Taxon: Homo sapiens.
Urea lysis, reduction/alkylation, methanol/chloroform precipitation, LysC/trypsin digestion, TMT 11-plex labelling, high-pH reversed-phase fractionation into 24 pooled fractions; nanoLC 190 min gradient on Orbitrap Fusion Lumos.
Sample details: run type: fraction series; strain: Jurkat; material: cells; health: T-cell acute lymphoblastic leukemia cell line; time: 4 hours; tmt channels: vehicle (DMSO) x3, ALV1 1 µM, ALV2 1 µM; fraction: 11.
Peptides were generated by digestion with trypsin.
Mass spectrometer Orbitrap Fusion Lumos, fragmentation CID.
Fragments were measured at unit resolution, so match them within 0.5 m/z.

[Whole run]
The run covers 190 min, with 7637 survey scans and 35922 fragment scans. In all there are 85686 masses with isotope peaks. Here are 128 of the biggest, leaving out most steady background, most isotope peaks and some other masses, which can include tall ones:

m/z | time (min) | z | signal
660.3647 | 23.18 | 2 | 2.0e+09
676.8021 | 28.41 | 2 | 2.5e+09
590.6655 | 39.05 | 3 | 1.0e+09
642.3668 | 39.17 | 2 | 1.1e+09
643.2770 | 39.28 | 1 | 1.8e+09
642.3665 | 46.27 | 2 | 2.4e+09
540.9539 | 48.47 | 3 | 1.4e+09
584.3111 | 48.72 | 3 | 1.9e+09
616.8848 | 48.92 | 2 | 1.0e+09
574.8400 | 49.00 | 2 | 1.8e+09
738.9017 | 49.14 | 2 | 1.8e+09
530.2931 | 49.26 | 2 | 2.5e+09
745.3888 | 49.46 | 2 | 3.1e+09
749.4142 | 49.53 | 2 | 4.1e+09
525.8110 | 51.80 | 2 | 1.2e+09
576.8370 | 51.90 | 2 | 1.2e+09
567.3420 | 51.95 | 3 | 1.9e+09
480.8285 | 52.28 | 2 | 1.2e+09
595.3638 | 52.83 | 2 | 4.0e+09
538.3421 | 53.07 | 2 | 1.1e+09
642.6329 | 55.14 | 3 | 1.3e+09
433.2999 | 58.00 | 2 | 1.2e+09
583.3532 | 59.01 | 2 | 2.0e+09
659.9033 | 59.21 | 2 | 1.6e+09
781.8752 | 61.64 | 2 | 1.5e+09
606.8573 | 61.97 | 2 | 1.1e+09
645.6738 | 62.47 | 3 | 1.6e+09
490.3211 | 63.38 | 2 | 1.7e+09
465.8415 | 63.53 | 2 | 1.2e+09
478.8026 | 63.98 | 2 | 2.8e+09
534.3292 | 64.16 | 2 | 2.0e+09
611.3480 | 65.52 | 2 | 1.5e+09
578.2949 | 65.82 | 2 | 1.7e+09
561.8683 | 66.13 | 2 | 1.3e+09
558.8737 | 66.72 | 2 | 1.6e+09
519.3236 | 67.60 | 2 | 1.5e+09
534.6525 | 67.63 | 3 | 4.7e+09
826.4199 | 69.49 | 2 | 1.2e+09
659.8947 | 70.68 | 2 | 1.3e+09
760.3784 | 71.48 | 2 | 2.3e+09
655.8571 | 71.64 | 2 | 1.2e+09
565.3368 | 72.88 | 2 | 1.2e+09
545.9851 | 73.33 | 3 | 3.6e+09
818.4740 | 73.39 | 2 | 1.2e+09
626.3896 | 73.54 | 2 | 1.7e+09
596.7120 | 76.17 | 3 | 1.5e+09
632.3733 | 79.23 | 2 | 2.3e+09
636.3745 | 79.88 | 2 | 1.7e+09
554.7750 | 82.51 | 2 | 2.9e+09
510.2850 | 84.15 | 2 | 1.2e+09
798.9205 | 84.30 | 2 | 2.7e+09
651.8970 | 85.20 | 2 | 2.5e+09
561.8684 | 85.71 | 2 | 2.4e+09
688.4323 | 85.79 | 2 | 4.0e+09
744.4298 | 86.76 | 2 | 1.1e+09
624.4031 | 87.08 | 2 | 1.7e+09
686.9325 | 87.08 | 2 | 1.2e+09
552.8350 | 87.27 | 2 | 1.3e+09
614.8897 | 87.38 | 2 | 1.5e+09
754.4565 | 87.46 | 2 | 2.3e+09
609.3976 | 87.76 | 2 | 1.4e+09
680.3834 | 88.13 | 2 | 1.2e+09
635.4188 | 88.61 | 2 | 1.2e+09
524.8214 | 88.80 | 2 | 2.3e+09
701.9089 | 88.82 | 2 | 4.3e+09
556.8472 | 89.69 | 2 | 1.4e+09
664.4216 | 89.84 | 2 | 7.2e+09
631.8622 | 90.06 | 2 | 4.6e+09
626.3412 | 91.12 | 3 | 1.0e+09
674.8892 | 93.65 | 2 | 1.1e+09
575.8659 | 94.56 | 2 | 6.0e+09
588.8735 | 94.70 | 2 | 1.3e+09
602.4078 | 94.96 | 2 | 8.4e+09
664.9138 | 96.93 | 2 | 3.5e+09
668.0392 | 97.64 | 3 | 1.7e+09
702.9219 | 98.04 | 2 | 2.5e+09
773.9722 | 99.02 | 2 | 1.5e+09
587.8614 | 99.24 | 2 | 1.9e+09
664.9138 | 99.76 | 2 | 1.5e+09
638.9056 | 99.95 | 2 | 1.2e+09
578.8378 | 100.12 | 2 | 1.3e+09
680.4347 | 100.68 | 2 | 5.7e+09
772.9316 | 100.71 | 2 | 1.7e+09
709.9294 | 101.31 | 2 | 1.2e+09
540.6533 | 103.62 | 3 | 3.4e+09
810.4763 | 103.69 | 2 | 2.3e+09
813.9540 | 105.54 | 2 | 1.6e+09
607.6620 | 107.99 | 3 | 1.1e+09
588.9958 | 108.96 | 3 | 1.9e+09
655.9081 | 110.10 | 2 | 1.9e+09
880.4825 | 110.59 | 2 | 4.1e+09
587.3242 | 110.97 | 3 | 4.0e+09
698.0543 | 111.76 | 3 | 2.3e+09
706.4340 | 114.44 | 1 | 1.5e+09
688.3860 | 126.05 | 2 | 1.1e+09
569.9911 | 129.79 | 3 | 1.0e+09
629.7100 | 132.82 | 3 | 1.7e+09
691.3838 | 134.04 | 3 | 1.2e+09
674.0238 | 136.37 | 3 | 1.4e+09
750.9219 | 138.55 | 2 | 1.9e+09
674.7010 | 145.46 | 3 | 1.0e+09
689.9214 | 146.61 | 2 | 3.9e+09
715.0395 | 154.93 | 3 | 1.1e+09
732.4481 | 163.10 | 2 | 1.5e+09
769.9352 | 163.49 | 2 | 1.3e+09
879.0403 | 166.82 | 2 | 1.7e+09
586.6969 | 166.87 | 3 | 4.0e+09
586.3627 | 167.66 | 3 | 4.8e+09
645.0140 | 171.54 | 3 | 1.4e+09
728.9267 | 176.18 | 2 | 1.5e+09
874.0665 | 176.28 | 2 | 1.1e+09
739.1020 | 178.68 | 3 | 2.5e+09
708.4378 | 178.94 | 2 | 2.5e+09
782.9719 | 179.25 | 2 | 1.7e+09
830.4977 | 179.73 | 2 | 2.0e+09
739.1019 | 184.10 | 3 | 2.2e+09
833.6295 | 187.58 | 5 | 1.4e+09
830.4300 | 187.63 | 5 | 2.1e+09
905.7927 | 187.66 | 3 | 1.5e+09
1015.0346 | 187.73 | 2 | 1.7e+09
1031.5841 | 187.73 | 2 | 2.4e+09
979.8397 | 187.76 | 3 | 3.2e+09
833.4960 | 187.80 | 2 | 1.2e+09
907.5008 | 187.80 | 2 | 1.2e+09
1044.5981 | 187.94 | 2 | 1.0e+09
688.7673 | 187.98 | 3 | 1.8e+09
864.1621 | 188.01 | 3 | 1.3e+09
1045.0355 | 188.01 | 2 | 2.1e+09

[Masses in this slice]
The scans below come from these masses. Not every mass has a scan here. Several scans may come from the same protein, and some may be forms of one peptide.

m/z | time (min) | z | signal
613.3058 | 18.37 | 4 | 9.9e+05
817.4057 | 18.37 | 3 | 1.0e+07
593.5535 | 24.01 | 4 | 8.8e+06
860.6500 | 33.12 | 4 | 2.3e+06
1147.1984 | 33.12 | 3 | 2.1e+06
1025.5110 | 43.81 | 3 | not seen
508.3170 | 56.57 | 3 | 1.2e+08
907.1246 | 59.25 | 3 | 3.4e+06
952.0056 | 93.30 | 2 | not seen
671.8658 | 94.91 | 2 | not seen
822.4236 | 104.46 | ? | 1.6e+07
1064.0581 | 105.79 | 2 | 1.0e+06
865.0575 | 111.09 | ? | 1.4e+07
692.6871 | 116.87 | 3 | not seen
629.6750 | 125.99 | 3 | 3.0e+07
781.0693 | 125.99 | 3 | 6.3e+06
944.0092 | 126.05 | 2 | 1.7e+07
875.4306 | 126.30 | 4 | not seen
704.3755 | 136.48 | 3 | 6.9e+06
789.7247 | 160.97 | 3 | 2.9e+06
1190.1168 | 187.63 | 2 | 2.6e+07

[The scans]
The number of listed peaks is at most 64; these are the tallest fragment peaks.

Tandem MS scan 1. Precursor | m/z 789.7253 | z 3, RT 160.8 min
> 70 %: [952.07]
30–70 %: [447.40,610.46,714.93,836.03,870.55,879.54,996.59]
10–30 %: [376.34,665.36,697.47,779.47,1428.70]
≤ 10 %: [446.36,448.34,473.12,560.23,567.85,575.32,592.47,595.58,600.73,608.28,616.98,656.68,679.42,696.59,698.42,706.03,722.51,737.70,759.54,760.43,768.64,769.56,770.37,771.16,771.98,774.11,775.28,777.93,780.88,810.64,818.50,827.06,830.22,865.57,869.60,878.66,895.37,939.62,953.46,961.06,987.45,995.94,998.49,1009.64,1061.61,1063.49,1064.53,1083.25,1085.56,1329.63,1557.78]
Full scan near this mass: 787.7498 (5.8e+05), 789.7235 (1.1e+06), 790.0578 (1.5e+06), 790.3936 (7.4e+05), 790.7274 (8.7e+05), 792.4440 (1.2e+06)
Peptide candidates:
1) [TMT6plex]-C[Carbamidomethyl]FANFESDEVELSYAK[TMT6plex] (99%)
From: Heterogeneous nuclear ribonucleoprotein U (HNRNPU, Q00839)
Ions assigned: 952.07 -> b14-H2O^2+; 447.40 -> y2; 836.03 -> b12^2+; 870.55 -> b13-H2O^2+; 996.59 -> b15^2+; 879.54 -> b13^2+; 714.93 -> b10^2+; 610.46 -> y3; 376.34 -> y1; 697.47 -> y4; 665.36 -> b9^2+; 1428.70 -> b10; 779.47 -> b11^2+; 998.49 -> b6; 1329.63 -> b9; 939.62 -> y6; 810.64 -> y5; 961.06 -> b14^2+; 770.37 -> b11-H2O^2+; 869.60 -> b5; 722.51 -> b4; 1557.78 -> b11; 448.34 -> y2 isotope; 1085.56 -> b7; 698.42 -> y4 isotope

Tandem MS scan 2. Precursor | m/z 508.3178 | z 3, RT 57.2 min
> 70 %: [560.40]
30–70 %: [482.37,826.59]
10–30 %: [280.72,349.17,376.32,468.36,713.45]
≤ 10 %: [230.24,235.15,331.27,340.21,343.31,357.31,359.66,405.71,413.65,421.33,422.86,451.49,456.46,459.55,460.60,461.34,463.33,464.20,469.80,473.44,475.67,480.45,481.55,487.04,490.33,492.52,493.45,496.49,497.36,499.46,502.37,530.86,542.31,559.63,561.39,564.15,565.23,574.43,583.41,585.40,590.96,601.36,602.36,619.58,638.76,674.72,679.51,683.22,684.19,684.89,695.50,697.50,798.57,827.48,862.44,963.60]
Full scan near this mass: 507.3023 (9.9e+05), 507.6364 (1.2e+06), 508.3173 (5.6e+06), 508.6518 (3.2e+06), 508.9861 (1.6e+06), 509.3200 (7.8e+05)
Peptide candidates:
1) [TMT6plex]-LIEQIHPSK[TMT6plex] (99%)
From: Serine/threonine-protein phosphatase 6 regulatory subunit 1 (PPP6R1, Q9UPN7)
Ions assigned: 560.40 -> y3; 482.37 -> b6^2+; 826.59 -> b5; 713.45 -> b4; 349.17 -> y4^2+; 376.32 -> y1; 280.72 -> y3^2+; 502.37 -> parent-H2O^3+; 463.33 -> y2; 561.39 -> y3 isotope; 585.40 -> b3; 340.21 -> y4-H2O^2+; 827.48 -> b5 isotope; 963.60 -> b6; 574.43 -> b8^2+; 697.50 -> y4; 456.46 -> b2; 469.80 -> y6^2+; 542.31 -> y3-H2O; 473.44 -> b6-H2O^2+; 464.20 -> y2 isotope

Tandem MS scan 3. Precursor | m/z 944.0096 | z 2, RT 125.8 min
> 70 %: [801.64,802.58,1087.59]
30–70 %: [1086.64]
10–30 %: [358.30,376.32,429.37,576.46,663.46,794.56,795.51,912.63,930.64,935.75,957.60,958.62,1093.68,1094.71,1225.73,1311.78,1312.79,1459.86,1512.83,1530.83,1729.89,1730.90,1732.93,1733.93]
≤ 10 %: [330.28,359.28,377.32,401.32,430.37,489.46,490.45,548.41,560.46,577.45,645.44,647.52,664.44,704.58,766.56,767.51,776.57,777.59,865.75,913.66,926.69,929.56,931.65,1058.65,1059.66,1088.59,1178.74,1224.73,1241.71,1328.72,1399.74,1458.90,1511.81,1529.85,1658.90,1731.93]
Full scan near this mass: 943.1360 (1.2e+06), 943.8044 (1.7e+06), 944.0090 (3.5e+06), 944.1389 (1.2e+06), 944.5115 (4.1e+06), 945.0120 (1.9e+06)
Peptide candidates:
1) [TMT6plex]-QAFSMYEPGSALK[TMT6plex] (99%)
From: ARF GTPase-activating protein GIT1 (GIT1, Q9Y2X7)
Ions assigned: 801.64 -> y6; 1086.64 -> b7; 794.56 -> b5; 1512.83 -> y12-NH3; 663.46 -> b4; 376.32 -> y1; 576.46 -> b3; 429.37 -> b2; 358.30 -> b1; 1093.68 -> y8; 1311.78 -> y10; 957.60 -> b6; 930.64 -> y7; 912.63 -> y7-H2O; 776.57 -> b5-H2O; 489.46 -> y2; 664.44 -> b4 isotope; 931.65 -> y7 isotope; 1224.73 -> y9; 560.46 -> y3; 929.56 -> a6; 548.41 -> a3; 1458.90 -> y11; 1529.85 -> y12; 1058.65 -> a7; 330.28 -> a1; 766.56 -> a5; 704.58 -> y5; 430.37 -> b2 isotope; 377.32 -> y1 isotope; 1511.81 -> b12; 647.52 -> y4; 490.45 -> y2 isotope; 645.44 -> b4-H2O

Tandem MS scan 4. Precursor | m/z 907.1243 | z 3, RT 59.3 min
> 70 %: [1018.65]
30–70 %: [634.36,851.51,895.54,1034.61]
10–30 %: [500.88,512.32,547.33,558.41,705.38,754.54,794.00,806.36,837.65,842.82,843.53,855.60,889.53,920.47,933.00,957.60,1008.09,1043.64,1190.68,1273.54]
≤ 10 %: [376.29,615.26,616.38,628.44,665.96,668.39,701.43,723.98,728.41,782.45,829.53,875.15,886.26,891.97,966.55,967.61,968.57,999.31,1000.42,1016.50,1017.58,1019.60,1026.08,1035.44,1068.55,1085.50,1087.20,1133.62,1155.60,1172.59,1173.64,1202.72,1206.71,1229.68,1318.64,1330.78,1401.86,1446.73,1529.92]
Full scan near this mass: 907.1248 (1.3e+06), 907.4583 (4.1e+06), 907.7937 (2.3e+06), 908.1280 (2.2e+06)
Peptide candidates:
1) [TMT6plex]-ISGAPVTYPSAGAQGVNNTASGNNSR (99%)
From: ATP-dependent RNA helicase DDX42 (DDX42, Q86XP3)
Ions assigned: 1018.65 -> b8; 1034.61 -> y10; 634.36 -> y6; 851.51 -> y18^2+; 1008.09 -> b19^2+; 855.60 -> b7; 754.54 -> b6; 794.00 -> b15^2+ or y17-H2O^2+; 1190.68 -> y12; 1273.54 -> b25^2+; 558.41 -> b4; 705.38 -> y7; 547.33 -> y5; 843.53 -> b16^2+; 1043.64 -> b20^2+; 920.47 -> y9; 806.36 -> y8; 933.00 -> y19^2+; 837.65 -> b7-H2O; 957.60 -> b18^2+; 1017.58 -> y10-NH3; 1172.59 -> y12-H2O or b23^2+; 999.31 -> b19-H2O^2+; 1019.60 -> b8 isotope; 1087.20 -> b21^2+; 1446.73 -> y15; 701.43 -> b13^2+; 1229.68 -> b24^2+; 1035.44 -> y10 isotope; 376.29 -> y3; 1318.64 -> y13; 1529.92 -> b14; 1401.86 -> b13; 723.98 -> y15^2+; 1016.50 -> y10-H2O; 1330.78 -> b12; 1133.62 -> y11; 1202.72 -> b10

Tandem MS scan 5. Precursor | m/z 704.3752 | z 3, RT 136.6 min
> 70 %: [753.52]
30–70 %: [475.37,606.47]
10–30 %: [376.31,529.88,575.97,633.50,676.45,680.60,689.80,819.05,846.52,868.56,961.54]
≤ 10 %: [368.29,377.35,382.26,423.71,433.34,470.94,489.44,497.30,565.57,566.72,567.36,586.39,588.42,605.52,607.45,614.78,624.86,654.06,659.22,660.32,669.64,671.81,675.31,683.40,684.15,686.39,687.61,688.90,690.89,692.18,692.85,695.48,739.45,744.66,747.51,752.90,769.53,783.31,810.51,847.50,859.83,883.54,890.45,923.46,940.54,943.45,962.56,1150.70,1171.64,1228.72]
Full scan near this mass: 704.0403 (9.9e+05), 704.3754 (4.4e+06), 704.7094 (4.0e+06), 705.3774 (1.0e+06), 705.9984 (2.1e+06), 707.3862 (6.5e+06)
Peptide candidates:
1) [TMT6plex]-TSEEAVDPLGNYMVK[TMT6plex] (99%)
From: Sperm-associated antigen 5 (SPAG5, Q96R06)
Ions assigned: 753.52 -> b12^2+; 606.47 -> y3; 475.37 -> y2; 575.97 -> y8^2+; 961.54 -> b7; 376.31 -> y1; 868.56 -> b14^2+; 819.05 -> b13^2+; 846.52 -> b6; 529.88 -> b8^2+; 676.45 -> b4; 633.50 -> y9^2+; 769.53 -> y4; 747.51 -> b5; 940.54 -> y6; 1171.64 -> b9; 883.54 -> y5; 962.56 -> b7 isotope; 607.45 -> y3 isotope; 586.39 -> b9^2+; 1150.70 -> y8; 588.42 -> y3-H2O; 1228.72 -> b10; 470.94 -> y6^2+; 377.35 -> y1 isotope

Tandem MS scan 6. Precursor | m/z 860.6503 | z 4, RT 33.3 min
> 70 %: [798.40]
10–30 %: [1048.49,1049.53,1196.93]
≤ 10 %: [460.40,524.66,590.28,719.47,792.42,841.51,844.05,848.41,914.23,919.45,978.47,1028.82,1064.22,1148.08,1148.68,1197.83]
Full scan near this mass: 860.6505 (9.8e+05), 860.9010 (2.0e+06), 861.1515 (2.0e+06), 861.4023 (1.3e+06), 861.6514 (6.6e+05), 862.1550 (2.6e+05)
Peptide candidates:
1) [TMT6plex]-C[Carbamidomethyl]EAEEAEPPAATQPQTSETQTSHLPESER (90%)
From: Apoptotic chromatin condensation inducer in the nucleus (ACIN1, Q9UKV3)
Ions assigned: 798.40 -> y22^3+; 1048.49 -> b7; 1196.93 -> y22^2+; 1049.53 -> b7 isotope; 914.23 -> y16^2+; 460.40 -> b6^2+; 1028.82 -> y18^2+; 1148.08 -> y21^2+; 848.41 -> b5; 919.45 -> b6; 590.28 -> b3

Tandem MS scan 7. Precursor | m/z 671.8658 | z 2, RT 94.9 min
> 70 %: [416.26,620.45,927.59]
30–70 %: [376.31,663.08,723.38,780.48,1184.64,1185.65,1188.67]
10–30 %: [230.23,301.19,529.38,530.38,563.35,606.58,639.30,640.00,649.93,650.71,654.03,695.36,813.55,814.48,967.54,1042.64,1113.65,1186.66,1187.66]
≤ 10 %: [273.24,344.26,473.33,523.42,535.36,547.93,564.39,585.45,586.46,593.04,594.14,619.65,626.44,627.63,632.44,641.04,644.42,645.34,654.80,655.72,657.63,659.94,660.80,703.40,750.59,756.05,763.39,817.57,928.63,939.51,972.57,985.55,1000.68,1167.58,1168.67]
Peptide candidates:
1) [TMT6plex]-ADFC[Carbamidomethyl]PFK[TMT6plex] (99%)
From: A-kinase anchor protein 13 (AKAP13, Q12802)
Ions assigned: 416.26 -> b2; 927.59 -> y5; 620.45 -> y3; 723.38 -> b4; 663.08 -> parent-H2O^2+; 780.48 -> y4; 376.31 -> y1; 1042.64 -> y6; 563.35 -> b3; 967.54 -> b6; 695.36 -> a4; 301.19 -> b1; 535.36 -> a3; 928.63 -> y5 isotope; 523.42 -> y2; 273.24 -> a1; 939.51 -> a6; 564.39 -> b3 isotope; 763.39 -> y4-NH3

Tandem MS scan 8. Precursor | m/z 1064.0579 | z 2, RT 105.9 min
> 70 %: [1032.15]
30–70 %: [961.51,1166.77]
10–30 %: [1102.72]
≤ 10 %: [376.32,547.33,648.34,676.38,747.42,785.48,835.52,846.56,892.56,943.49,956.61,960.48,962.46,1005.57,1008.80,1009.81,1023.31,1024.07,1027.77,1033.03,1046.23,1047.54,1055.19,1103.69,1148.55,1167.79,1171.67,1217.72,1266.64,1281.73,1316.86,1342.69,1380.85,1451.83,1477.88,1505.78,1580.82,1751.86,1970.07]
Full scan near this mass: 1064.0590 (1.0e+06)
Against scan 5, the neutral mass is about 16.00 Da heavier. The peaks in common include that scan's b4, b5, b6, b7, b9 and y1. Shifted by that mass: scan 5's y4 to 785.48, y6 to 956.61, y8 to 1166.77.
Peptide candidates:
1) [TMT6plex]-TSEEAVDPLGNYM[Oxidation]VK[TMT6plex] (99%)
From: Sperm-associated antigen 5 (SPAG5, Q96R06)
Ions assigned: 961.51 -> b7; 1166.77 -> y8; 1281.73 -> y9; 846.56 -> b6; 747.42 -> b5; 676.38 -> b4; 1167.79 -> y8 isotope; 956.61 -> y6; 1451.83 -> y11; 962.46 -> b7 isotope; 1171.67 -> b9; 1380.85 -> y10; 1580.82 -> y12; 1751.86 -> b14; 547.33 -> b3; 376.32 -> y1; 943.49 -> b7-H2O; 1342.69 -> b11; 785.48 -> y4; 1505.78 -> b12

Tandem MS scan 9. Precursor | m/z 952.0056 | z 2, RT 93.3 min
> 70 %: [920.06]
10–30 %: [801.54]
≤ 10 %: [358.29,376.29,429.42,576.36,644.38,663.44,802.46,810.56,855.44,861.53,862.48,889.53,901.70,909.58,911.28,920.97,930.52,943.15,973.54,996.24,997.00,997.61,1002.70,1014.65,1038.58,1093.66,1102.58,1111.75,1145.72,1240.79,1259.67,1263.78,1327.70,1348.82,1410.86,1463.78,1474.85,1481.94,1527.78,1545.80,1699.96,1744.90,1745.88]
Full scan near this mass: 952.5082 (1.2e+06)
Compared with scan 3, the neutral mass is about 15.99 Da heavier. Recurring here: scan 3's b3, y1, y6, y7 and y8. Moved by the same mass: that scan's b6 to 973.54, b7 to 1102.58.
Peptide candidates:
1) [TMT6plex]-QAFSM[Oxidation]YEPGSALK[TMT6plex] (99%)
From: ARF GTPase-activating protein GIT1 (GIT1, Q9Y2X7)
Ions assigned: 801.54 -> y6; 1102.58 -> b7; 930.52 -> y7; 576.36 -> b3; 943.15 -> parent-H2O^2+; 1093.66 -> y8; 376.29 -> y1; 973.54 -> b6; 802.46 -> y6 isotope

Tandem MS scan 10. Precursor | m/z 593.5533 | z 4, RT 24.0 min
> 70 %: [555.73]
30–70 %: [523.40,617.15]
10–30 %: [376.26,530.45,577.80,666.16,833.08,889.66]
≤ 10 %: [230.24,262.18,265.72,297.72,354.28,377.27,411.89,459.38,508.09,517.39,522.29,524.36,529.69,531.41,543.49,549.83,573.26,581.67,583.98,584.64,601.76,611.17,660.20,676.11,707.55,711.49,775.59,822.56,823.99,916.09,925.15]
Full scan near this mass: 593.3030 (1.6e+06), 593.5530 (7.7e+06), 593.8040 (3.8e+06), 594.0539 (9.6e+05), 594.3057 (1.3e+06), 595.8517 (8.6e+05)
Peptide candidates:
1) [TMT6plex]-ELQSQHTHC[Carbamidomethyl]AQDLAM[Oxidation]K[TMT6plex] (99%)
From: Sperm-associated antigen 5 (SPAG5, Q96R06)
Ions assigned: 555.73 -> b12^3+; 617.15 -> b14^3+; 523.40 -> y2; 833.08 -> b12^2+; 889.66 -> b13^2+; 376.26 -> y1; 925.15 -> b14^2+; 297.72 -> y3^2+; 775.59 -> b11^2+; 711.49 -> b10^2+; 262.18 -> y2^2+; 524.36 -> y2 isotope; 354.28 -> y4^2+; 377.27 -> y1 isotope

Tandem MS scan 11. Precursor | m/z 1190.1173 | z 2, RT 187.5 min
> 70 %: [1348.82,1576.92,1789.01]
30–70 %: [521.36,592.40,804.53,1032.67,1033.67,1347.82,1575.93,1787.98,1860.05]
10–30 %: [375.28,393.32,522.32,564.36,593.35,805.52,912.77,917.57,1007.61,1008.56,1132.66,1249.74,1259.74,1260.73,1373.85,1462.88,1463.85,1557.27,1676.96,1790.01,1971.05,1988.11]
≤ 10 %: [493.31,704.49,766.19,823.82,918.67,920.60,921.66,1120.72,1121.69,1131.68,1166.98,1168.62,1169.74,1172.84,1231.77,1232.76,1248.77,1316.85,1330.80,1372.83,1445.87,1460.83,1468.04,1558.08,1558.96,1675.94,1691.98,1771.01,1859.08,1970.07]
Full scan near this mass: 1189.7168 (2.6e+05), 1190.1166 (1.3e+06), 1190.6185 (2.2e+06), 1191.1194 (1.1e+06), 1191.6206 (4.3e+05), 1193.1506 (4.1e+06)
Peptide candidates:
1) [TMT6plex]-YQAPDIDVQLSSELTDSLR (99%)
From: Ribosome biogenesis protein NOP53 (NOP53, Q9NZM5)
Ions assigned: 1789.01 -> b14; 1032.67 -> b7; 804.53 -> b5; 1347.82 -> y12; 1033.67 -> b7 isotope; 521.36 -> b2; 592.40 -> b3; 1575.93 -> y14; 1787.98 -> y16; 805.52 -> b5 isotope; 1790.01 -> b14 isotope; 375.28 -> y3; 1462.88 -> y13; 564.36 -> a3; 593.35 -> b3 isotope; 1007.61 -> y9; 917.57 -> b6; 1988.11 -> b16-NH3; 522.32 -> b2 isotope; 393.32 -> b1; 1259.74 -> b9; 1131.68 -> b8; 1248.77 -> y11; 1372.83 -> b10; 920.60 -> y8; 1120.72 -> y10; 704.49 -> y6; 1859.08 -> y17; 493.31 -> a2; 1970.07 -> y18-NH3; 918.67 -> b6 isotope; 1445.87 -> y13-NH3; 1330.80 -> y12-NH3; 1675.94 -> b13; 921.66 -> y8 isotope

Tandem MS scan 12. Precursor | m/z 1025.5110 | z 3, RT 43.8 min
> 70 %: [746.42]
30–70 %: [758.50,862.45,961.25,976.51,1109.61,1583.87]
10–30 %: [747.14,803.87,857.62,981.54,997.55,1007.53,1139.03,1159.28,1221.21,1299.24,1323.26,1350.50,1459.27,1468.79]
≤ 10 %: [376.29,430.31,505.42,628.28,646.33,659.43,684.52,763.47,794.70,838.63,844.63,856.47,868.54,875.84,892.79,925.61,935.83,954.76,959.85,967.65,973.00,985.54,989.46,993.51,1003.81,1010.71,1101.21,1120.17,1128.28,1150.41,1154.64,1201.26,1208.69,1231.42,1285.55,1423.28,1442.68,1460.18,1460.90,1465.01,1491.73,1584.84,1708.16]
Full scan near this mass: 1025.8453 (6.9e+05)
Peptide candidates:
1) [TMT6plex]-TVTQVVPAEGQEN[Deamidated]GQREEEEEEK[TMT6plex] (98%)
From: Apoptotic chromatin condensation inducer in the nucleus (ACIN1, Q9UKV3)
Ions assigned: 746.42 -> y10^2+ or y4-NH3; 1583.87 -> b13; 961.25 -> y14^2+; 758.50 -> b5; 1109.61 -> y17^2+; 857.62 -> b6; 1159.28 -> y18^2+; 997.55 -> a8; 1221.21 -> b20^2+; 1323.26 -> y21^2+; 1350.50 -> b22^2+; 803.87 -> y11^2+; 1468.79 -> b12; 1491.73 -> y10; 1208.69 -> y19^2+; 1154.64 -> b9; 1285.55 -> b21^2+; 659.43 -> b4; 376.29 -> y1; 1584.84 -> b13 isotope; 763.47 -> y4; 430.31 -> b2; 505.42 -> y2; 868.54 -> y12^2+

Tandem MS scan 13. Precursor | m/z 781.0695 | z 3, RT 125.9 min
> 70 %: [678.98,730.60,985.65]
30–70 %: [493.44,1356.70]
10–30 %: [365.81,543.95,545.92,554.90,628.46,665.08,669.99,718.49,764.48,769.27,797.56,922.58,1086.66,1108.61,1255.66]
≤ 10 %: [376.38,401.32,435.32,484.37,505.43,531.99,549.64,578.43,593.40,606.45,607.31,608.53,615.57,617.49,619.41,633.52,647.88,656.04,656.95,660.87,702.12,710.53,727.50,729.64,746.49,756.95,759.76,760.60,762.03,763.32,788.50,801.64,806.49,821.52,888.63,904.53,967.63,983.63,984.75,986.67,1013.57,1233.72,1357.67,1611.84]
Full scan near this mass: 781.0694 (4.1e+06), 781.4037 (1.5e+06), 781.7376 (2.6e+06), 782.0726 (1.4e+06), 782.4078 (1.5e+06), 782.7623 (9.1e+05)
Peptide candidates:
1) [TMT6plex]-STC[Carbamidomethyl]SVGTWFTPSAPQEK[TMT6plex] (99%)
From: Sperm-associated antigen 5 (SPAG5, Q96R06)
Ions assigned: 678.98 -> b10^2+; 730.60 -> y4; 985.65 -> y7; 493.44 -> y7^2+; 1356.70 -> b10; 628.46 -> b9^2+; 669.99 -> b10-H2O^2+; 545.92 -> b8-H2O^2+; 797.56 -> b13-H2O^2+; 543.95 -> y8^2+; 1086.66 -> y8; 1108.61 -> b8; 922.58 -> b7; 718.49 -> b11-H2O^2+; 1255.66 -> b9; 365.81 -> y4^2+; 554.90 -> b8^2+; 764.48 -> b5; 888.63 -> y6; 617.49 -> y9^2+; 801.64 -> y5; 1611.84 -> b13; 986.67 -> y7 isotope; 608.53 -> y9-H2O^2+; 1233.72 -> y9; 806.49 -> b13^2+; 376.38 -> y1; 762.03 -> b12-H2O^2+; 904.53 -> b7-H2O; 619.41 -> b9-H2O^2+; 1357.67 -> b10 isotope; 505.43 -> y2; 710.53 -> y10^2+; 578.43 -> b3; 983.63 -> b16^2+; 821.52 -> b6; 967.63 -> y7-H2O; 746.49 -> b5-H2O; 727.50 -> b11^2+; 633.52 -> y3

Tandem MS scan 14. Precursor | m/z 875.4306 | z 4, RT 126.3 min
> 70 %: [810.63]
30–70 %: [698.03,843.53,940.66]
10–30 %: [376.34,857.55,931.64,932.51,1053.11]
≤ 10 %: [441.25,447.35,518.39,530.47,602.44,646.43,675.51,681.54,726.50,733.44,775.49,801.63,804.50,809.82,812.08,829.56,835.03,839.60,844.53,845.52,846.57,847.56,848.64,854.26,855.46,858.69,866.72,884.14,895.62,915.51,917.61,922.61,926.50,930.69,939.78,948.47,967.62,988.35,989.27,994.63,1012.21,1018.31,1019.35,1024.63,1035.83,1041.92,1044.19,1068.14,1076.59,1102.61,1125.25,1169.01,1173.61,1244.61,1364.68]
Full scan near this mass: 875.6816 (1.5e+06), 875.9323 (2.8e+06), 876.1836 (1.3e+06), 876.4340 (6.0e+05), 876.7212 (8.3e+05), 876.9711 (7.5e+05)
Peptide candidates:
1) [TMT6plex]-QNSSSAQGSSSNSGGGSGIPQPPPGMSFYAAK[TMT6plex] (99%)
From: Proteasome adapter and scaffold protein ECM29 (ECPAS, Q5VYK3)
Ions assigned: 810.63 -> y13^2+; 698.03 -> y11^2+; 940.66 -> b19^2+; 931.64 -> b19-H2O^2+; 1053.11 -> b21^2+; 376.34 -> y1; 447.35 -> y2; 518.39 -> y3; 1044.19 -> b21-H2O^2+; 1024.63 -> y19^2+; 855.46 -> b17^2+; 681.54 -> y4; 804.50 -> b6; 1076.59 -> b9; 646.43 -> b4; 1068.14 -> y20^2+; 967.62 -> y17^2+; 733.44 -> b5; 1125.25 -> y21^2+; 1364.68 -> b12

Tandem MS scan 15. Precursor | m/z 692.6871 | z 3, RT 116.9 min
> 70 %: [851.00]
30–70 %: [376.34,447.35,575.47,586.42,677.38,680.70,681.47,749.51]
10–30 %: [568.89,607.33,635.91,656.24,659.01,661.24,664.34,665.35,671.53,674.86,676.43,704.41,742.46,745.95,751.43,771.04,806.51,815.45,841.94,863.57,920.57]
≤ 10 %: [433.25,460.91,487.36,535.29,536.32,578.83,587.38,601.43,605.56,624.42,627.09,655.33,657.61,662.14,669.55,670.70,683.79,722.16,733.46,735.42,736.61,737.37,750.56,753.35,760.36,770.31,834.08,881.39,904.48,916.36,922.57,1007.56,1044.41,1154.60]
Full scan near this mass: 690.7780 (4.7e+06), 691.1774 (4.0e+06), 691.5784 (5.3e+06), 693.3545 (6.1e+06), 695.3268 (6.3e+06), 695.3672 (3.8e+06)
Peptide candidates:
1) [TMT6plex]-SVAVYGGGSM[Oxidation]W[Dioxidation]EQAK[TMT6plex] (90%)
From: ATP-dependent RNA helicase DDX42 (DDX42, Q86XP3)
Ions assigned: 851.00 -> b14^2+; 376.34 -> y1; 447.35 -> y2; 749.51 -> b5; 586.42 -> b4; 575.47 -> y3; 806.51 -> b6; 664.34 -> y10^2+; 841.94 -> b14-H2O^2+; 742.46 -> b12-H2O^2+; 920.57 -> b8; 704.41 -> y4; 745.95 -> y11^2+; 568.89 -> b10-H2O^2+; 815.45 -> b13^2+; 607.33 -> y8^2+; 751.43 -> b12^2+; 635.91 -> y9^2+; 863.57 -> b7; 922.57 -> y5; 535.29 -> y6^2+; 1007.56 -> b9; 578.83 -> y7^2+; 655.33 -> y10-H2O^2+; 487.36 -> b3; 1154.60 -> b10; 904.48 -> y5-H2O; 750.56 -> b5 isotope; 460.91 -> b8^2+; 587.38 -> b4 isotope

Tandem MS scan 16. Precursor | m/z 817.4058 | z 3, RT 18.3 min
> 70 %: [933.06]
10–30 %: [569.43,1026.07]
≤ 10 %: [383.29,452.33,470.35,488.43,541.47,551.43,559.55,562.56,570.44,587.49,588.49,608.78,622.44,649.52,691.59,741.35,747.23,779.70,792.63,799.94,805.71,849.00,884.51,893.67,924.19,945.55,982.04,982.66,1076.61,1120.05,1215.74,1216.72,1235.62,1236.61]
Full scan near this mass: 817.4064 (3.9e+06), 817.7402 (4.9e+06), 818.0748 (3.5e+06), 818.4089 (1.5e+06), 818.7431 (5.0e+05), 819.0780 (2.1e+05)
Peptide candidates:
1) DPSTSVPASGAHQPPQTTEGEK[TMT6plex] (90%)
From: Serine/threonine-protein phosphatase 6 regulatory subunit 1 (PPP6R1, Q9UPN7)
Ions assigned: 569.43 -> b6-H2O; 587.49 -> b6; 608.78 -> y9^2+; 570.44 -> b6-H2O isotope; 1120.05 -> y20^2+; 1215.74 -> y9; 1216.72 -> y9 isotope; 588.49 -> b6 isotope; 562.56 -> y3; 470.35 -> b5-H2O; 779.70 -> b16^2+

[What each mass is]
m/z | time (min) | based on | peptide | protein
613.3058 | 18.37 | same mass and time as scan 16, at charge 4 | DPSTSVPASGAHQPPQTTEGEK[TMT6plex] | PPP6R1
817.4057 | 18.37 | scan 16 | DPSTSVPASGAHQPPQTTEGEK[TMT6plex] | PPP6R1
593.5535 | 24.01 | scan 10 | [TMT6plex]-ELQSQHTHC[Carbamidomethyl]AQDLAM[Oxidation]K[TMT6plex] | SPAG5
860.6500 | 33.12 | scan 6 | [TMT6plex]-C[Carbamidomethyl]EAEEAEPPAATQPQTSETQTSHLPESER | ACIN1
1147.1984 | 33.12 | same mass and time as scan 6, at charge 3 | [TMT6plex]-C[Carbamidomethyl]EAEEAEPPAATQPQTSETQTSHLPESER | ACIN1
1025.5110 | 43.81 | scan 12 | [TMT6plex]-TVTQVVPAEGQEN[Deamidated]GQREEEEEEK[TMT6plex] | ACIN1
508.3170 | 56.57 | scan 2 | [TMT6plex]-LIEQIHPSK[TMT6plex] | PPP6R1
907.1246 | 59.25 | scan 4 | [TMT6plex]-ISGAPVTYPSAGAQGVNNTASGNNSR | DDX42
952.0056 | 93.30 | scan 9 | [TMT6plex]-QAFSM[Oxidation]YEPGSALK[TMT6plex] | GIT1
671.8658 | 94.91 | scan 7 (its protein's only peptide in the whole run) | [TMT6plex]-ADFC[Carbamidomethyl]PFK[TMT6plex] | AKAP13 (rests on one peptide)
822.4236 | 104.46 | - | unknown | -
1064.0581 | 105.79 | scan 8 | [TMT6plex]-TSEEAVDPLGNYM[Oxidation]VK[TMT6plex] | SPAG5
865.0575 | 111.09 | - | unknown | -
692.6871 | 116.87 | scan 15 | [TMT6plex]-SVAVYGGGSM[Oxidation]W[Dioxidation]EQAK[TMT6plex] | DDX42
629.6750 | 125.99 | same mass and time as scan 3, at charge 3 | [TMT6plex]-QAFSMYEPGSALK[TMT6plex] | GIT1
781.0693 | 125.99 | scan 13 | [TMT6plex]-STC[Carbamidomethyl]SVGTWFTPSAPQEK[TMT6plex] | SPAG5
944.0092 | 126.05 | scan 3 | [TMT6plex]-QAFSMYEPGSALK[TMT6plex] | GIT1
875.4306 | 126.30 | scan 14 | [TMT6plex]-QNSSSAQGSSSNSGGGSGIPQPPPGMSFYAAK[TMT6plex] | ECPAS
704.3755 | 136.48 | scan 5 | [TMT6plex]-TSEEAVDPLGNYMVK[TMT6plex] | SPAG5
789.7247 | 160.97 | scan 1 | [TMT6plex]-C[Carbamidomethyl]FANFESDEVELSYAK[TMT6plex] | HNRNPU
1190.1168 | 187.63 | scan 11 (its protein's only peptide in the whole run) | [TMT6plex]-YQAPDIDVQLSSELTDSLR | NOP53 (rests on one peptide)

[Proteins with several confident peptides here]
- Scans 2 and 16: 2 peptides of Serine/threonine-protein phosphatase 6 regulatory subunit 1 (PPP6R1, Q9UPN7). These scans cover residues 195-203 and 824-845 of its 881 residues.
- Scans 4 and 15: 2 peptides of ATP-dependent RNA helicase DDX42 (DDX42, Q86XP3). These scans cover residues 357-371 and 772-797 of its 938 residues.
- Scans 5, 8, 10 and 13: 3 peptides of Sperm-associated antigen 5 (SPAG5, Q96R06). These scans cover residues 114-128, 380-396 and 738-753 of its 1193 residues.
- Scans 6 and 12: 2 peptides of Apoptotic chromatin condensation inducer in the nucleus (ACIN1, Q9UKV3). These scans cover residues 733-761 and 920-942 of its 1341 residues.